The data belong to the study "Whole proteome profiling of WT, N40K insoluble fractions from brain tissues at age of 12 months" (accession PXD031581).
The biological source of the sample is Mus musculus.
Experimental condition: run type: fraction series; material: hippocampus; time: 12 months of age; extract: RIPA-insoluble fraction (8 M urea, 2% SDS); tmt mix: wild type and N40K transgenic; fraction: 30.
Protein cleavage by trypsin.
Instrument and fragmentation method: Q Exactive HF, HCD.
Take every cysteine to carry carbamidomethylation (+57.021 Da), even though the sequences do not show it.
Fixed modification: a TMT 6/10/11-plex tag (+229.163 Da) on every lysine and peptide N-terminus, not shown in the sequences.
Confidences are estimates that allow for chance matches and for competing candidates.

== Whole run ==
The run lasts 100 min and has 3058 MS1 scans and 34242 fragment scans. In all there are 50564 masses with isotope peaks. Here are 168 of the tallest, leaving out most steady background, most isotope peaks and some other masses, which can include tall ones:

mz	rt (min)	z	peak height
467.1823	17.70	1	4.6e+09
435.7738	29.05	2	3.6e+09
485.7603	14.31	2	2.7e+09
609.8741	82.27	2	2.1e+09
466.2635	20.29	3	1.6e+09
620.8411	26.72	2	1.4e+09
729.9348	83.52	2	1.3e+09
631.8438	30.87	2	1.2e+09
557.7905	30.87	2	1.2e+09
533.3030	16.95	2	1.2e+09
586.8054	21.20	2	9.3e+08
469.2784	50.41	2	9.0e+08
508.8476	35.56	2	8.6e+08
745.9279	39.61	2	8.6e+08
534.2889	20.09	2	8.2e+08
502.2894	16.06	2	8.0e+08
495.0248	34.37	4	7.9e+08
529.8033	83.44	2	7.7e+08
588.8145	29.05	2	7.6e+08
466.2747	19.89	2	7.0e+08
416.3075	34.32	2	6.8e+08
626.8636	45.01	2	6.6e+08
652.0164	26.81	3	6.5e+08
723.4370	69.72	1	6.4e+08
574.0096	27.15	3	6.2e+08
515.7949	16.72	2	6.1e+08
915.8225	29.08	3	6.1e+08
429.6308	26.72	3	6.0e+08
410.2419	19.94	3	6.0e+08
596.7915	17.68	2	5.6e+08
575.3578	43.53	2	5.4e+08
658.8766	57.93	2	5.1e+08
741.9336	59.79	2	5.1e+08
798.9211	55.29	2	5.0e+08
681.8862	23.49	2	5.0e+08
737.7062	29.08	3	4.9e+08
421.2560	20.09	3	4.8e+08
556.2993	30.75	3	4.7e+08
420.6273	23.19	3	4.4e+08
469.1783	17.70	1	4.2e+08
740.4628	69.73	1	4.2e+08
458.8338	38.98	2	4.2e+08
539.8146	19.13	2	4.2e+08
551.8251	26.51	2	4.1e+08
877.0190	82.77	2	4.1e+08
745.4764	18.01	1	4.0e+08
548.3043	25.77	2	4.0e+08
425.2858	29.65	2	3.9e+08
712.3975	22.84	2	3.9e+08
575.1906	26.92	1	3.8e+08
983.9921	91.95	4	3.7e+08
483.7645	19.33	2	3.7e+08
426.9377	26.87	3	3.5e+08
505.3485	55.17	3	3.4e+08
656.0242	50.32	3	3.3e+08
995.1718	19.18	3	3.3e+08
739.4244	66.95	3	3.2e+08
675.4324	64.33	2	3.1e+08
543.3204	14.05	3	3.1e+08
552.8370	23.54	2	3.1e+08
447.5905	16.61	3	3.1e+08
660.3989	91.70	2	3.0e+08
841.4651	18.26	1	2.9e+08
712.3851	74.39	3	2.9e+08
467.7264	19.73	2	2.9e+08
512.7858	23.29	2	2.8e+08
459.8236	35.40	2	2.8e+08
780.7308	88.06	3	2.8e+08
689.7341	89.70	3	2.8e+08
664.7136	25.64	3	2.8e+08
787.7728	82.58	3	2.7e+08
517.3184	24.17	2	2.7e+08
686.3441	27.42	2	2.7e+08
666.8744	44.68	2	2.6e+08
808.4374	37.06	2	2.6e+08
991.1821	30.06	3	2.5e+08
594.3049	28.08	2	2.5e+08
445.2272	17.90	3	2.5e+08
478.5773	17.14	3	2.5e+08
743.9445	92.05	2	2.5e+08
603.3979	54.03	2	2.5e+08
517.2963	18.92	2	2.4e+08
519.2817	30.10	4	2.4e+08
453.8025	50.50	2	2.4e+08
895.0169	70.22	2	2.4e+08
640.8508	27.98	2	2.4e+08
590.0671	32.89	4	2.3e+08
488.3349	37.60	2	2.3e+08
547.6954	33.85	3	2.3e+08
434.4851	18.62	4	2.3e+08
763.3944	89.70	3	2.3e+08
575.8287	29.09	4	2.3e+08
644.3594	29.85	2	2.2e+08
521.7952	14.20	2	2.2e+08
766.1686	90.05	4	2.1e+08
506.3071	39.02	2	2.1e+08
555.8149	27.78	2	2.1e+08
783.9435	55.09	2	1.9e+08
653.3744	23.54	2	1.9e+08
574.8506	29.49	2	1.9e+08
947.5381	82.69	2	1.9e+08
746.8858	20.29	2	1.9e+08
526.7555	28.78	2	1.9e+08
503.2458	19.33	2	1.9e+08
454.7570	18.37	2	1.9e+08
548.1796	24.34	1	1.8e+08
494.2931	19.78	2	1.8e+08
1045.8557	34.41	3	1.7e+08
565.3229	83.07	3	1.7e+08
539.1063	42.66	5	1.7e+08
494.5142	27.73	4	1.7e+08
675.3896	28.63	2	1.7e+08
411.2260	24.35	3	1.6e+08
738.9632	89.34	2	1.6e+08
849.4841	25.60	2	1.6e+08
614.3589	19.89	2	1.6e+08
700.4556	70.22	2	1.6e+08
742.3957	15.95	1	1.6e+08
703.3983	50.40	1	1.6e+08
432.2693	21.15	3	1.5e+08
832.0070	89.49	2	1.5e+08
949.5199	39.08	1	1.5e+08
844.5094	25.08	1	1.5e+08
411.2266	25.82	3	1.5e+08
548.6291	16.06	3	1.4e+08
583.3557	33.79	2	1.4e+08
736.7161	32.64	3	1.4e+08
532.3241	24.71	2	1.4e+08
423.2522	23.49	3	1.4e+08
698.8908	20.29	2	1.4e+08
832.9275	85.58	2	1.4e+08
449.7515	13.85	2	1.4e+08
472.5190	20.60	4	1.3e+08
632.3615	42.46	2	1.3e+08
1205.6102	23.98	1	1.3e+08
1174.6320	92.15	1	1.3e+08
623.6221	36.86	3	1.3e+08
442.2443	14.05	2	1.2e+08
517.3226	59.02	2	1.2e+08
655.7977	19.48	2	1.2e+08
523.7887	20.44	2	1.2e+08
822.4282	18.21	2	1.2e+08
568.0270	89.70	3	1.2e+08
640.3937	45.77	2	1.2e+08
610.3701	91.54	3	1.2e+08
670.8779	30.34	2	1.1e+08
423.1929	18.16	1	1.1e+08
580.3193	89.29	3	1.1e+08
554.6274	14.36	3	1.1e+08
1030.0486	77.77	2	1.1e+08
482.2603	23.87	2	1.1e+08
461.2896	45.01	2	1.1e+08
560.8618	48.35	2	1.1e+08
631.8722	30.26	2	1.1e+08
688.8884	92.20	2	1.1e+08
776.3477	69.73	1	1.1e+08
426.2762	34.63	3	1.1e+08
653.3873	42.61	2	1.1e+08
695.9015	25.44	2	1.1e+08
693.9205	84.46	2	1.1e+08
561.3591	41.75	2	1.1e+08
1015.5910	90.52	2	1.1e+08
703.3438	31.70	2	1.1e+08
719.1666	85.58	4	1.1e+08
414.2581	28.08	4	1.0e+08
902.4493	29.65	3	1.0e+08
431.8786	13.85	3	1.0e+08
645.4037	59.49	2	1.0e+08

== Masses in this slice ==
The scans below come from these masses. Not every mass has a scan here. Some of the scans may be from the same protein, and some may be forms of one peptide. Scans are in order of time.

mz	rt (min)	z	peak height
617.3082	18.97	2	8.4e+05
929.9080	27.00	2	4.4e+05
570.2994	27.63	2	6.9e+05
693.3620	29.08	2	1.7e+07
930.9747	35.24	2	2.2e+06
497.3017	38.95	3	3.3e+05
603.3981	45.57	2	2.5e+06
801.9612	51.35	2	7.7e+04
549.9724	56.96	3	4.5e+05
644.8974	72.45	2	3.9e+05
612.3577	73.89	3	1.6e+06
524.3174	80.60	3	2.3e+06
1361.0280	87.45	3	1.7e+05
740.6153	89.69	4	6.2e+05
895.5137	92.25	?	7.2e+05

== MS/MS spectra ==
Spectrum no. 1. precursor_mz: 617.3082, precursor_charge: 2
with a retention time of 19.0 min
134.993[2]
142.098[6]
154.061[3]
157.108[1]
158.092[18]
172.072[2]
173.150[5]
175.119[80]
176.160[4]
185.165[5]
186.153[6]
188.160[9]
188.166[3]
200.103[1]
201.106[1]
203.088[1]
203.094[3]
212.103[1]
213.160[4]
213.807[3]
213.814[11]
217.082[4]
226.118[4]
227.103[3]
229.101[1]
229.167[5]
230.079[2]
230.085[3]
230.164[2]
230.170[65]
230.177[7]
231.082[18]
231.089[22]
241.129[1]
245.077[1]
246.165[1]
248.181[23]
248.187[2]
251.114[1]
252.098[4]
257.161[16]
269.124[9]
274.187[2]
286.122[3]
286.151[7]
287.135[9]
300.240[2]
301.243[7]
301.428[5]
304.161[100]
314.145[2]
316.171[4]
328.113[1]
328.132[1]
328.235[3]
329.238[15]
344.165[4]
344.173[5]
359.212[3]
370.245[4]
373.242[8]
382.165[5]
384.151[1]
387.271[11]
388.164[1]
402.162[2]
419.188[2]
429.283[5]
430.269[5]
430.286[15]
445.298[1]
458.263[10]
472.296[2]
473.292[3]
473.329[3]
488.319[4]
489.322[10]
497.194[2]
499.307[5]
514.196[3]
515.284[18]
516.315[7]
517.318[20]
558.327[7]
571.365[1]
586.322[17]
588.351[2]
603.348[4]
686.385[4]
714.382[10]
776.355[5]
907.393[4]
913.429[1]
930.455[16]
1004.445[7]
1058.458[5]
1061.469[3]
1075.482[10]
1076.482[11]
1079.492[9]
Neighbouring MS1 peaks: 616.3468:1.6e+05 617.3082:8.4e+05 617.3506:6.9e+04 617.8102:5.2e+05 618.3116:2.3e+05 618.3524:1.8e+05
Peaks accounted for:
304.161 y2
175.119 y1
230.170 whole tag
515.284 b3
158.092 y1-NH3
586.322 b4
930.455 b7
714.382 b5
458.263 b2
287.135 y2-NH3
286.151 y2-H2O
558.327 a4
776.355 y7
430.269 a2
686.385 a5
907.393 y8
402.162 y3-NH3
419.188 y3
913.429 b7-NH3
388.164 int(MGAQ)
157.108 y1-H2O
Assignment: PMGAQTDER
Confidence: 0.99

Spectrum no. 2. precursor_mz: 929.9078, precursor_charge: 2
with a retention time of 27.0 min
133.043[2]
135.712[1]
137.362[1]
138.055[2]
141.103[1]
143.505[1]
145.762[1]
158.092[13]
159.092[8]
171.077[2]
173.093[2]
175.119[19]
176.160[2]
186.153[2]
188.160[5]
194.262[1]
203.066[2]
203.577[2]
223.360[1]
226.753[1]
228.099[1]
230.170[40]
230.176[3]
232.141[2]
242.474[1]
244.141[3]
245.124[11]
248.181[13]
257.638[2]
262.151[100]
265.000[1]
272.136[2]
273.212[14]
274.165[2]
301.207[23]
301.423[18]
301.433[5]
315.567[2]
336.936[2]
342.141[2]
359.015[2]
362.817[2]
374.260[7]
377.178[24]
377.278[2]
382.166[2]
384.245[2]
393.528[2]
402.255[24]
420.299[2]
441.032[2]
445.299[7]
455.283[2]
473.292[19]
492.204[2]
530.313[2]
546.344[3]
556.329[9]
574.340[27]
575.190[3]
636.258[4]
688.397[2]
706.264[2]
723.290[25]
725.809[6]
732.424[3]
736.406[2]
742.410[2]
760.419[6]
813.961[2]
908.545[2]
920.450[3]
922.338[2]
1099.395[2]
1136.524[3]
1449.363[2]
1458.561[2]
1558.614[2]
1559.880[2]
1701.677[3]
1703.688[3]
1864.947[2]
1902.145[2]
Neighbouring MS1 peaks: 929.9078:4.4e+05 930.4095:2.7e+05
Peaks accounted for:
262.151 y2
230.170 whole tag
574.340 b4
723.290 y7
402.255 b2
377.178 y3
301.207 b1
175.119 y1
473.292 b3
273.212 a1
158.092 y1-NH3
245.124 y2-NH3
556.329 b4-H2O
159.092 imm W
374.260 a2
445.299 a3
760.419 b5
636.258 y6
1136.524 b8
732.424 a5
546.344 a4
244.141 y2-H2O
920.450 b6
1099.395 y10
1558.614 y14
384.245 b2-H2O
922.338 y9-NH3
742.410 b5-H2O
203.066 int(DS)
173.093 int(TA)
492.204 y4
706.264 y7-NH3
133.043 imm C(cam)
455.283 b3-H2O
Assignment: ATATWCTDSGSDDSR
Confidence: 0.99

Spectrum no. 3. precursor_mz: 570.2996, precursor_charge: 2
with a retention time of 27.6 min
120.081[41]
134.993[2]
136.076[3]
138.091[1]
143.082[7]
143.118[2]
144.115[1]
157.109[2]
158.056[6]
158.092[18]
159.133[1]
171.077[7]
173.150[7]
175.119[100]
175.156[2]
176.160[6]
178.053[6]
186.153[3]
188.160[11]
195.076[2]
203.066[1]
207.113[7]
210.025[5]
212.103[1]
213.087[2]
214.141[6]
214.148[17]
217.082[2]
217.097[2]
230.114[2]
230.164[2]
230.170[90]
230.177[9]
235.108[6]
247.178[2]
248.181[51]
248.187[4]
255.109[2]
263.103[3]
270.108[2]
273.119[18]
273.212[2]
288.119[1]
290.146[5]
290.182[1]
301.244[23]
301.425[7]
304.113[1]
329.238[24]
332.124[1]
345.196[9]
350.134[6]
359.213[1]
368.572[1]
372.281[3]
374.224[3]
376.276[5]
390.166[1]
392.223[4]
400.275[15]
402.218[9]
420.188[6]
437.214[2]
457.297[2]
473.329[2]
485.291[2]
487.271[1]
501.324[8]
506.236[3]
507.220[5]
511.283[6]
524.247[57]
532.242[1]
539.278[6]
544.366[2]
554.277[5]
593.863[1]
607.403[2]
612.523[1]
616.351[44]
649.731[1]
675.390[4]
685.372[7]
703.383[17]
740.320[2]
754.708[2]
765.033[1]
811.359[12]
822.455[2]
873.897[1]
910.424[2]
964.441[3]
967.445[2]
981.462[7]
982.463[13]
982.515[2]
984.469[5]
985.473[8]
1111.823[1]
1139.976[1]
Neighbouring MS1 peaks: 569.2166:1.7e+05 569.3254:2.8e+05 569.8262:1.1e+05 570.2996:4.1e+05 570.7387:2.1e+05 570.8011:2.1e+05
Peaks accounted for:
175.119 y1
230.170 whole tag
524.247 y4
616.351 b4
120.081 imm F
329.238 b1
301.244 a1
158.092 y1-NH3
273.119 y2-NH3
703.383 b5
400.275 b2
811.359 y7
501.324 b3
207.113 int(SF-CO)
685.372 b5-H2O
235.108 int(SF)
350.134 int(DSF)
420.188 y3-NH3
290.146 y2
507.220 y4-NH3
675.390 a5
372.281 a2
506.236 y4-H2O
263.103 int(FD)
437.214 y3
740.320 y6
217.097 int(SF-H2O)
270.108 int(ATD-H2O)
473.329 a3
157.109 y1-H2O
217.082 int(TD)
288.119 int(ATD)
304.113 int(TDS)
332.124 int(DSF-H2O)
203.066 int(DS)
Assignment: VATDSFDR
Confidence: 0.99

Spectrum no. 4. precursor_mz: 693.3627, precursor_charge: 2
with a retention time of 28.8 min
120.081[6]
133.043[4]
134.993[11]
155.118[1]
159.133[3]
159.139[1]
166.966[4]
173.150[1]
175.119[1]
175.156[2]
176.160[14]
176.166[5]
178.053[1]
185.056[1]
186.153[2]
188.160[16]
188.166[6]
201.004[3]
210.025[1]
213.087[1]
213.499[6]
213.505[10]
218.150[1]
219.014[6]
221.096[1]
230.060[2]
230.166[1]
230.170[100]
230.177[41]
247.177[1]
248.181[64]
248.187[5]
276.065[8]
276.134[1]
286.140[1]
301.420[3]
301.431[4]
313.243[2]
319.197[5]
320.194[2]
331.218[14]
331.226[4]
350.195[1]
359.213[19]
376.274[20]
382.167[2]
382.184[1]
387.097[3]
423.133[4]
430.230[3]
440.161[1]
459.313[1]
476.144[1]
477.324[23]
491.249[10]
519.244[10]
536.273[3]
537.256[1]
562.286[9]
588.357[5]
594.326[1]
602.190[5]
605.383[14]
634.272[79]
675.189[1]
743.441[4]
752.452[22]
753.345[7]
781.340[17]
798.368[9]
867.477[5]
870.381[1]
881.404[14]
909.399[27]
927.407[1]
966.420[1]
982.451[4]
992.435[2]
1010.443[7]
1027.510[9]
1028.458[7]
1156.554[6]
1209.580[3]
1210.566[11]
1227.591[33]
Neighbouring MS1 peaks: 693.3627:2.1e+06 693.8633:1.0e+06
Peaks accounted for:
230.170 whole tag
634.272 b3
909.399 b5
477.324 y2
752.452 y4
376.274 y1
359.213 b1
781.340 b4
605.383 y3
331.218 a1
881.404 a5
519.244 b2
491.249 a2
1027.510 y6
1010.443 b6
753.345 a4
120.081 imm F
867.477 y5
588.357 y3-NH3
423.133 int(CDF)
982.451 a6
133.043 imm C(cam)
992.435 b6-H2O
459.313 y2-H2O
Assignment: ECDFQTK
Confidence: 0.99

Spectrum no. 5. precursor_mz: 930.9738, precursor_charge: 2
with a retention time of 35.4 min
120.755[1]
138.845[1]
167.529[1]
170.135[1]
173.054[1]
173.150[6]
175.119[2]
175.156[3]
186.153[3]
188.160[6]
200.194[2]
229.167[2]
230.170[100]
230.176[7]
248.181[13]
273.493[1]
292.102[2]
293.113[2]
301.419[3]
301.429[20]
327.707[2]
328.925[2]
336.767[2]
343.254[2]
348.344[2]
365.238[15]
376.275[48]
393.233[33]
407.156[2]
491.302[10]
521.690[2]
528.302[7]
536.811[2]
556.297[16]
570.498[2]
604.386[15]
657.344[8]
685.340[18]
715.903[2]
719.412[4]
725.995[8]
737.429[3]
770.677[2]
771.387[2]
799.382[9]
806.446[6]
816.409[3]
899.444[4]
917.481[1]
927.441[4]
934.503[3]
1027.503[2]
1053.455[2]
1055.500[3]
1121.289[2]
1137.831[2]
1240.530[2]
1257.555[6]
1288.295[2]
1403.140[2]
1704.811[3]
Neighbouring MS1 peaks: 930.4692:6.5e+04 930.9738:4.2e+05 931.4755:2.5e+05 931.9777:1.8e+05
Peaks accounted for:
230.170 whole tag
376.275 y1
393.233 b1
685.340 b3
556.297 b2
365.238 a1
604.386 y3
491.302 y2
799.382 b4
657.344 a3
528.302 a2
806.446 y5
1257.555 b8
719.412 y4
927.441 b5
899.444 a5
1055.500 b6
934.503 y6
771.387 a4
1240.530 b8-NH3
1027.503 a6
407.156 int(YEN)
293.113 int(YE)
917.481 y6-NH3
Assignment: YYENQQSDLDK
Confidence: 0.99

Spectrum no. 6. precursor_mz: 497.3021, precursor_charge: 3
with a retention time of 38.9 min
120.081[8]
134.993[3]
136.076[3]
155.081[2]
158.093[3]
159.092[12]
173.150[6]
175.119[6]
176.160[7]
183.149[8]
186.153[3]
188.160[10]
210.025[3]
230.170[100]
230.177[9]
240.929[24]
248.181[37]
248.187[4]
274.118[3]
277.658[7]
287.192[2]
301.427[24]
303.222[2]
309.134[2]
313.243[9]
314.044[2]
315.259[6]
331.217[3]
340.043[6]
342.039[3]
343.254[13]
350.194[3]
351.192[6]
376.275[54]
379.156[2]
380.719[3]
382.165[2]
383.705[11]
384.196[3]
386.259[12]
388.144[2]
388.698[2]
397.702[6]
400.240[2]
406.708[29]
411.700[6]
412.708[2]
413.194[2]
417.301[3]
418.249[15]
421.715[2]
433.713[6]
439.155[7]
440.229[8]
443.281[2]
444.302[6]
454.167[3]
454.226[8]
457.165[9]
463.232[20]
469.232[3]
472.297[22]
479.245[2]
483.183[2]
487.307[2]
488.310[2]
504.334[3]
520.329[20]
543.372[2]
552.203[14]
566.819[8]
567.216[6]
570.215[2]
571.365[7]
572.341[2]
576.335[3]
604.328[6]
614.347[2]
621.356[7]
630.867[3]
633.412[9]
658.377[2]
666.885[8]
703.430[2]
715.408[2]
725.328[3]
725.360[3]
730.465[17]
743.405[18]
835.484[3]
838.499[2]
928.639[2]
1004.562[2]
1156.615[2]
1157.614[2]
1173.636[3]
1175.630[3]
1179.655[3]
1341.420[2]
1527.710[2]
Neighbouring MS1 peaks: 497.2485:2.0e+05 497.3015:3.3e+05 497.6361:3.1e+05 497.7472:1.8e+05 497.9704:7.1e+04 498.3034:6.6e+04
Peaks accounted for:
230.170 whole tag
376.275 y1
520.329 y3
743.405 b4-NH3
730.465 y5
418.249 b2
159.092 imm W
633.412 y4
604.328 b3
331.217 b1
380.719 b4++
576.335 a3
303.222 a1
400.240 b2-H2O
Assignment: TSWRPLGSK
Confidence: 0.99

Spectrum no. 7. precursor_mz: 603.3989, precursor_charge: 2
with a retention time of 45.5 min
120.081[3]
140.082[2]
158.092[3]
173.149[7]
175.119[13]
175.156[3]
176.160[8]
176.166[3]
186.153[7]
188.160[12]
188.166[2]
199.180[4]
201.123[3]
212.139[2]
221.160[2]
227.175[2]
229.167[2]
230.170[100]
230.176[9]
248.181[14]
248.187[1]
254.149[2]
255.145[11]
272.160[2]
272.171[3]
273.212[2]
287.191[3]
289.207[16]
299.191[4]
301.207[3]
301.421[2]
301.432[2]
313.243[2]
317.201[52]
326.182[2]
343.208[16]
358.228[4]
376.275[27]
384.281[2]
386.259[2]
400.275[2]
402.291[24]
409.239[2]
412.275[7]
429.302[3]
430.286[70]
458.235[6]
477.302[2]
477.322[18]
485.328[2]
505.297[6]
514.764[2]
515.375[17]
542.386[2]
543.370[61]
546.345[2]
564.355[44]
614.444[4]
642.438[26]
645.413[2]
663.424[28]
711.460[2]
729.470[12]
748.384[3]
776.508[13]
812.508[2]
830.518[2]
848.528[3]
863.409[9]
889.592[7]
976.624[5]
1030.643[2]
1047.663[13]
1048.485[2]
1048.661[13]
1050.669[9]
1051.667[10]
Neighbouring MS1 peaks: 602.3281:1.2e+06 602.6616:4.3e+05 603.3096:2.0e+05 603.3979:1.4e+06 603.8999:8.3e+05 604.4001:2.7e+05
Peaks accounted for:
230.170 whole tag
430.286 b2
543.370 b3
317.201 b1
564.355 y3
663.424 y4
376.275 y1
642.438 b4
402.291 a2
477.322 y2
515.375 a3
289.207 a1
776.508 y5
729.470 b5
412.275 b2-H2O
889.592 y6
199.180 int(LI-CO)
614.444 a4
227.175 int(LI)
812.508 b6-H2O
830.518 b6
546.345 y3-H2O
645.413 y4-H2O
711.460 b5-H2O
Assignment: SLIVSTK
Confidence: 0.99

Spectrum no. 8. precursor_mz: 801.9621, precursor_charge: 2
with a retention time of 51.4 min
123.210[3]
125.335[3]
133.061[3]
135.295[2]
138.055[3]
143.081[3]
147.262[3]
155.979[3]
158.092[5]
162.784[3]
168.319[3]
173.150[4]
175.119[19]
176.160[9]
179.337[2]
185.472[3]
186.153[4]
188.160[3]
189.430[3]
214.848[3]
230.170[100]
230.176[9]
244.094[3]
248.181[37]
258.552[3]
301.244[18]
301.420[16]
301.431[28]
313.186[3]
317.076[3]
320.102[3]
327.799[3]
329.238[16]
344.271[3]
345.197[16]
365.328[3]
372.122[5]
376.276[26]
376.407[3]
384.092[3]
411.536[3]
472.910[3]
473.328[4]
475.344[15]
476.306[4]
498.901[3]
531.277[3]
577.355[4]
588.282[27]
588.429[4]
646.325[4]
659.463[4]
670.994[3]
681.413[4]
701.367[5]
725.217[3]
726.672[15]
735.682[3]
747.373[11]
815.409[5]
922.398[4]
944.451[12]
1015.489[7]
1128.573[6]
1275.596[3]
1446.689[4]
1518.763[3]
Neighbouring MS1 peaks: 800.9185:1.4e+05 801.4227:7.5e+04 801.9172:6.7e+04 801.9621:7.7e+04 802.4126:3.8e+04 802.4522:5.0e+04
Peaks accounted for:
230.170 whole tag
588.282 b3
376.276 y1
345.197 b1
475.344 y2
944.451 b6
1015.489 b7
1128.573 b8
815.409 b5
701.367 b4
588.429 y3
659.463 y4
Assignment: DQDLNEALVK
Confidence: 0.99

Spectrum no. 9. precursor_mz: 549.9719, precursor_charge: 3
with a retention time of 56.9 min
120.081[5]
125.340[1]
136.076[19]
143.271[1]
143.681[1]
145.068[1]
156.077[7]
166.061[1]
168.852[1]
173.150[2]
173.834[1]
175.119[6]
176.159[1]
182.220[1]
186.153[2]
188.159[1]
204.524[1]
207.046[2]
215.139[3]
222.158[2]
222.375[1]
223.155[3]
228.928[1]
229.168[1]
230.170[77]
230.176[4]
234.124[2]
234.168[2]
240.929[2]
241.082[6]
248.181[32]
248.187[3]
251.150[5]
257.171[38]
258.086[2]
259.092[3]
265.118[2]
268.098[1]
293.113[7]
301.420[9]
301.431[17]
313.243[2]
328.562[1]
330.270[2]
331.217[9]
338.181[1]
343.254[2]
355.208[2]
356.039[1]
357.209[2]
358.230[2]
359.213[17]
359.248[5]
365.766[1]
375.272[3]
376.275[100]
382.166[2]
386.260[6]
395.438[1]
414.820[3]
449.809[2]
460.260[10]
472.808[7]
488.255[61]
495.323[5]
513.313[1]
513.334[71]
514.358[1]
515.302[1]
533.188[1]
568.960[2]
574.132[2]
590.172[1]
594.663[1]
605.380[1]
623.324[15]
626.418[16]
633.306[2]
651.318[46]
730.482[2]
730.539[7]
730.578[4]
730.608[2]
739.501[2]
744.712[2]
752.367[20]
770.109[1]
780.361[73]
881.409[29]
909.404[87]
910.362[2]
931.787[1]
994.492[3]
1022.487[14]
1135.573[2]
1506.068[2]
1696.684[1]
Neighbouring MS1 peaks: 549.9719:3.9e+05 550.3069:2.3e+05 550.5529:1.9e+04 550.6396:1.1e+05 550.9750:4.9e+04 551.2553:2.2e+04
Peaks accounted for:
376.275 y1
909.404 b5
230.170 whole tag
780.361 b4
513.334 y2
488.255 b2
651.318 b3
257.171 y2++
881.409 a5
752.367 a4
136.076 imm Y
359.213 b1
626.418 y3
623.324 a3
1022.487 b6
460.260 a2
331.217 a1
293.113 int(EY)
241.082 int(EE-H2O)
495.323 y2-H2O
251.150 int(LH)
359.248 y1-NH3
994.492 a6
223.155 int(LH-CO)
259.092 int(EE)
739.501 y4
265.118 int(EY-CO)
1135.573 b7
633.306 b3-H2O
Assignment: EEYEELLHK
Confidence: 0.99

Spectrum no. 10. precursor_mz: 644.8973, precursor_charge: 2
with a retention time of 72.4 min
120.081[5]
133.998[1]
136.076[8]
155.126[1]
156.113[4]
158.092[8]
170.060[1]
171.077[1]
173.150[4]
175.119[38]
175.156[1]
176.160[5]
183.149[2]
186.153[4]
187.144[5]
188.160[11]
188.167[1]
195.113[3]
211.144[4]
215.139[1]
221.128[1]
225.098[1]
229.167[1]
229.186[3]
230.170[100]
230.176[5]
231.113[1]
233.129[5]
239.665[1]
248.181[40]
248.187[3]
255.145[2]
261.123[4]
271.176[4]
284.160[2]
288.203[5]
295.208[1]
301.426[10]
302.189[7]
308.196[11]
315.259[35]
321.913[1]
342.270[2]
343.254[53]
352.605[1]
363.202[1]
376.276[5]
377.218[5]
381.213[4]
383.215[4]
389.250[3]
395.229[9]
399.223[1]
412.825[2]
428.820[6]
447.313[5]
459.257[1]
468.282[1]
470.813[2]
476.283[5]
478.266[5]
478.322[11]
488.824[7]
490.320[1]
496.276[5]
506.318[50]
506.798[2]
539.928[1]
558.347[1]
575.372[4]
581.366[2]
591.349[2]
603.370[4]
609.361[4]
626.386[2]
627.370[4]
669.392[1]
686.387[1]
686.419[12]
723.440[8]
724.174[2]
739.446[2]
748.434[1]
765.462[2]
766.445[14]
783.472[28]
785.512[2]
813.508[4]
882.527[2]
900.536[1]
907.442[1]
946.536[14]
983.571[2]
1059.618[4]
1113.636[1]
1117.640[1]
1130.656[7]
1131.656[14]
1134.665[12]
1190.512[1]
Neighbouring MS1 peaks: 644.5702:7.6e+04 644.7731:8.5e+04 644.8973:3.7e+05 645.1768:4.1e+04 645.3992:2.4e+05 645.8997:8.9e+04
Peaks accounted for:
230.170 whole tag
343.254 b1
506.318 b2
175.119 y1
315.259 a1
783.472 y7
766.445 y7-NH3
946.536 y8
686.419 y6
308.196 int(PPL)
478.322 a2
395.229 int(PPLS)
136.076 imm Y
158.092 y1-NH3
187.144 int(TI-CO)
496.276 int(PPLST)
476.283 y4
233.129 int(YP-CO)
288.203 y2
261.123 int(YP)
609.361 int(PPLSTI)
271.176 y2-NH3
211.144 int(PL)
603.370 b3
813.508 b5
575.372 a3
195.113 int(PP)
389.250 y3
983.571 b7-H2O
183.149 int(PL-CO)
882.527 b6-H2O
765.462 y7-H2O
785.512 a5
669.392 y6-NH3
399.223 int(PLST)
900.536 b6
215.139 int(TI)
459.257 y4-NH3
Assignment: LYPPLSTIR
Confidence: 0.99

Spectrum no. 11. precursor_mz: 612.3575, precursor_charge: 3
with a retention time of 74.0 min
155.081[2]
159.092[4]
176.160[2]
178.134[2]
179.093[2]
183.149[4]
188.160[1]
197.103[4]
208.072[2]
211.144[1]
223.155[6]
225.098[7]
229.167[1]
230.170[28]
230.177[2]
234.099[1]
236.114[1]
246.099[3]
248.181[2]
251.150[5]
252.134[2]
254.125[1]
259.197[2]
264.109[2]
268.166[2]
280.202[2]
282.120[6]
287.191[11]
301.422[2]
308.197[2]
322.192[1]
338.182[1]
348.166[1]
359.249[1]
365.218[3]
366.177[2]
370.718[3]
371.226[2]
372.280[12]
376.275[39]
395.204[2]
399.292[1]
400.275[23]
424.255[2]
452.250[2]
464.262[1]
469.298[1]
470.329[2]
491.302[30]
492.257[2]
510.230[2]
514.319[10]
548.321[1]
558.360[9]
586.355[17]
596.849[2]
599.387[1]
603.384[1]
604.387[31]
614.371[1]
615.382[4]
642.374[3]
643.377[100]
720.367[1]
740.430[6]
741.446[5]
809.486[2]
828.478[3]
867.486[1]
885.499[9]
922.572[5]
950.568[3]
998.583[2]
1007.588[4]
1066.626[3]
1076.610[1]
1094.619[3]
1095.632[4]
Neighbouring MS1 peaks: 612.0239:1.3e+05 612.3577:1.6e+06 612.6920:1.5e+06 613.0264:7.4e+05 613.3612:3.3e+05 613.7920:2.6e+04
Peaks accounted for:
643.377 b4
376.275 y1
604.387 y3
491.302 y2
230.170 whole tag
400.275 b2
586.355 b3
372.280 a2
287.191 b1
885.499 y6
558.360 a3
225.098 int(SH)
223.155 int(HL-CO)
740.430 b5
282.120 int(GSH)
741.446 y4
922.572 a7
251.150 int(HL)
183.149 int(PI-CO)
197.103 int(SH-CO)
159.092 imm W
1095.632 y8
615.382 a4
1007.588 b8
365.218 int(GPPI)
1094.619 b9
828.478 y5
1066.626 a9
950.568 b7
155.081 int(GP)
264.109 int(GSH-H2O)
252.134 int(GPP)
366.177 int(HLD)
395.204 int(IGSH)
492.257 int(PIGSH)
308.197 int(PPI)
596.849 y9++
259.197 a1
268.166 int(PIG)
998.583 y7
452.250 int(PPIGS)
371.226 y4++
1076.610 b9-H2O
867.486 y6-H2O
548.321 y8++
211.144 int(PI)
338.182 int(SHL)
359.249 y1-NH3
Assignment: GLWGPPIGSHLDK
Confidence: 0.99

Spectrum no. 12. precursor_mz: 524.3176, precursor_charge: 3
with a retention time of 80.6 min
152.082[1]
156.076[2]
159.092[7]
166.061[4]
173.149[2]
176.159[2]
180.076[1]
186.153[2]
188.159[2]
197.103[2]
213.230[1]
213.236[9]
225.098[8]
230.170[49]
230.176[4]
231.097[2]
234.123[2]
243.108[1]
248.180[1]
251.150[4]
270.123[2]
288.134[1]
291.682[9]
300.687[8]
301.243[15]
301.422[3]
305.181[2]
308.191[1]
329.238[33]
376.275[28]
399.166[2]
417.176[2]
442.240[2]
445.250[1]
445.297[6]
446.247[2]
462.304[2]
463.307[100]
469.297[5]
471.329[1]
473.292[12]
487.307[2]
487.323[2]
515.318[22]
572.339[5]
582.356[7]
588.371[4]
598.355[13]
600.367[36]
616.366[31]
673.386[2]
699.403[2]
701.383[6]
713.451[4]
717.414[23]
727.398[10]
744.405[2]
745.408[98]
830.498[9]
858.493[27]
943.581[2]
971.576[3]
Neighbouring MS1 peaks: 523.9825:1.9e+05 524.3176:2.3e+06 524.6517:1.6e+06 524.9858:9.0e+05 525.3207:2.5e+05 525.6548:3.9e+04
Peaks accounted for:
463.307 y2
745.408 b4
230.170 whole tag
600.367 y3
329.238 b1
616.366 b3
376.275 y1
858.493 b5
717.414 a4
515.318 b2
301.243 a1
598.355 b3-H2O
727.398 b4-H2O
291.682 y3-H2O++
830.498 a5
300.687 y3++
225.098 int(HS)
159.092 imm W
582.356 y3-H2O
445.297 y2-H2O
713.451 y4
588.371 a3
251.150 int(IH)
971.576 b6
487.323 a2
399.166 int(WTE-H2O)
231.097 int(TE)
197.103 int(HS-CO)
943.581 a6
417.176 int(WTE)
270.123 int(WT-H2O)
288.134 int(WT)
Assignment: VWTELIHSK
Confidence: 0.99

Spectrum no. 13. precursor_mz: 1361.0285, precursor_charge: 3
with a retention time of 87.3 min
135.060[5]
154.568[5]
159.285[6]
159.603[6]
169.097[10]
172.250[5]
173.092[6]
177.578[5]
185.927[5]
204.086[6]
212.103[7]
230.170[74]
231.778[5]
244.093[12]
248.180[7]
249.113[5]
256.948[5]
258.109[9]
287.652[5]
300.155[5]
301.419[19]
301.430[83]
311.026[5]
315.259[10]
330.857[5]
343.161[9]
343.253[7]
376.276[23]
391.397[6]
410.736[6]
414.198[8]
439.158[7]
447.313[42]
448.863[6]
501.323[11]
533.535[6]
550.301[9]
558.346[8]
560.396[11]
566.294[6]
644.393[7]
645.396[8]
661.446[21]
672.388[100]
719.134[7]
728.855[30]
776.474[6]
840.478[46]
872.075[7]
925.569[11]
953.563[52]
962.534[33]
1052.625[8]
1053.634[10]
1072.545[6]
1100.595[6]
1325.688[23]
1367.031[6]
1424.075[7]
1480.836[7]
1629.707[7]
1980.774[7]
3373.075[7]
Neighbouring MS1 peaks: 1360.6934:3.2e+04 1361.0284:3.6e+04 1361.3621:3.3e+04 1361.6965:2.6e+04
Peaks accounted for:
672.388 b5
230.170 whole tag
953.563 b8
840.478 b7
447.313 y2
962.534 y7
376.276 y1
1325.688 y10
661.446 y4
244.093 int(QD)
560.396 y3
925.569 a8
501.323 b3
1053.634 b9 iso1
169.097 int(PA)
315.259 a1
258.109 int(QE)
550.301 y8++
343.161 int(VQD)
645.396 a5 iso1
558.346 b4
414.198 int(VQDA)
1052.625 b9
644.393 a5
439.158 int(HGED)
343.253 b1
212.103 int(NP)
776.474 y5
173.092 int(AT)
300.155 int(DAI)
Assignment: LASGNPAIVQDAIVESSEGEATQQEPEHGEDTIAK picked at isotope +2
Confidence: 0.85

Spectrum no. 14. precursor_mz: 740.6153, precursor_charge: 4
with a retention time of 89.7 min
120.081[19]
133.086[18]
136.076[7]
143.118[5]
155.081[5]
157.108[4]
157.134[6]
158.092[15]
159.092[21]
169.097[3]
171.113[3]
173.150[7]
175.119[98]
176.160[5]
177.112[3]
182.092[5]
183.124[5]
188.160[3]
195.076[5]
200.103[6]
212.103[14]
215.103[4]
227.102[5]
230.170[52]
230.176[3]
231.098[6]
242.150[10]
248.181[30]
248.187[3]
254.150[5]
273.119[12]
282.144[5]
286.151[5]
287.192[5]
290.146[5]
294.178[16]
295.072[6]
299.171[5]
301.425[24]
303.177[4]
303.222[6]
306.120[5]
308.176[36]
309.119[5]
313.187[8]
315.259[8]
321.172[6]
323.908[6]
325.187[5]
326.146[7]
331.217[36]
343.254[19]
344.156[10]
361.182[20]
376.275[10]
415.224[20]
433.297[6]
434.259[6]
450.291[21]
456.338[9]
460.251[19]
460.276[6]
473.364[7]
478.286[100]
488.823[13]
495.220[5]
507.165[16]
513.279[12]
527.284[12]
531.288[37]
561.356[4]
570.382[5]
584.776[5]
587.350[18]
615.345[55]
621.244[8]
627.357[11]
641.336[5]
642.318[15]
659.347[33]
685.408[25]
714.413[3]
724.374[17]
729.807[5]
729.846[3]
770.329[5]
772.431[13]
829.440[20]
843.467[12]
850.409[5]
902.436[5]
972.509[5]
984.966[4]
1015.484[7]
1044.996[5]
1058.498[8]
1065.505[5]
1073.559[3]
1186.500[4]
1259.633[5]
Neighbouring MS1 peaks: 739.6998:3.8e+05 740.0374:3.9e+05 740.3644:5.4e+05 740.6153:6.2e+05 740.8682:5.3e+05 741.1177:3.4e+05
Peaks accounted for: none made
Assignment: unknown

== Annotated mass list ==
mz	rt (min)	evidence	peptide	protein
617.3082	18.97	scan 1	PMGAQTDER	Wdfy3
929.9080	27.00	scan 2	ATATWCTDSGSDDSR	Wdfy3
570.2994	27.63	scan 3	VATDSFDR	a variant or close relative of Wdfy3
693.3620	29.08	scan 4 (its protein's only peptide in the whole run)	ECDFQTK	Myd88 (rests on one peptide)
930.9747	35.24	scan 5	YYENQQSDLDK	Me3
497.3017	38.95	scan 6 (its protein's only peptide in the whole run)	TSWRPLGSK	Fam53b (rests on one peptide)
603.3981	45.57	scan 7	SLIVSTK	Wdfy3
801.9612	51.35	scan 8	DQDLNEALVK	Mprip
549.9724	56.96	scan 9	EEYEELLHK	Mprip
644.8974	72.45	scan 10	LYPPLSTIR	Me3
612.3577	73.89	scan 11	GLWGPPIGSHLDK	Wdfy3
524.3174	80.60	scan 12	VWTELIHSK	Wdfy3
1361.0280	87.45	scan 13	LASGNPAIVQDAIVESSEGEATQQEPEHGEDTIAK picked at isotope +2	Wdfy3
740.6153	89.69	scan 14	unassigned	-
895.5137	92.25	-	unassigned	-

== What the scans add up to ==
- Scans 1, 2, 3, 7, 11, 12 and 13: 7 peptides of WD repeat and FYVE domain-containing protein 3 (Wdfy3, Q6VNB8) or of its close relatives.
- Scans 5 and 10: 2 peptides of NADP-dependent malic enzyme, mitochondrial (Me3, Q8BMF3). These scans cover residues 96-106 and 534-542 of its 604 residues.
- Scans 8 and 9: 2 peptides of Myosin phosphatase Rho-interacting protein (Mprip, Q5SWZ5). These scans cover residues 1030-1039 and 1732-1740 of its 2269 residues.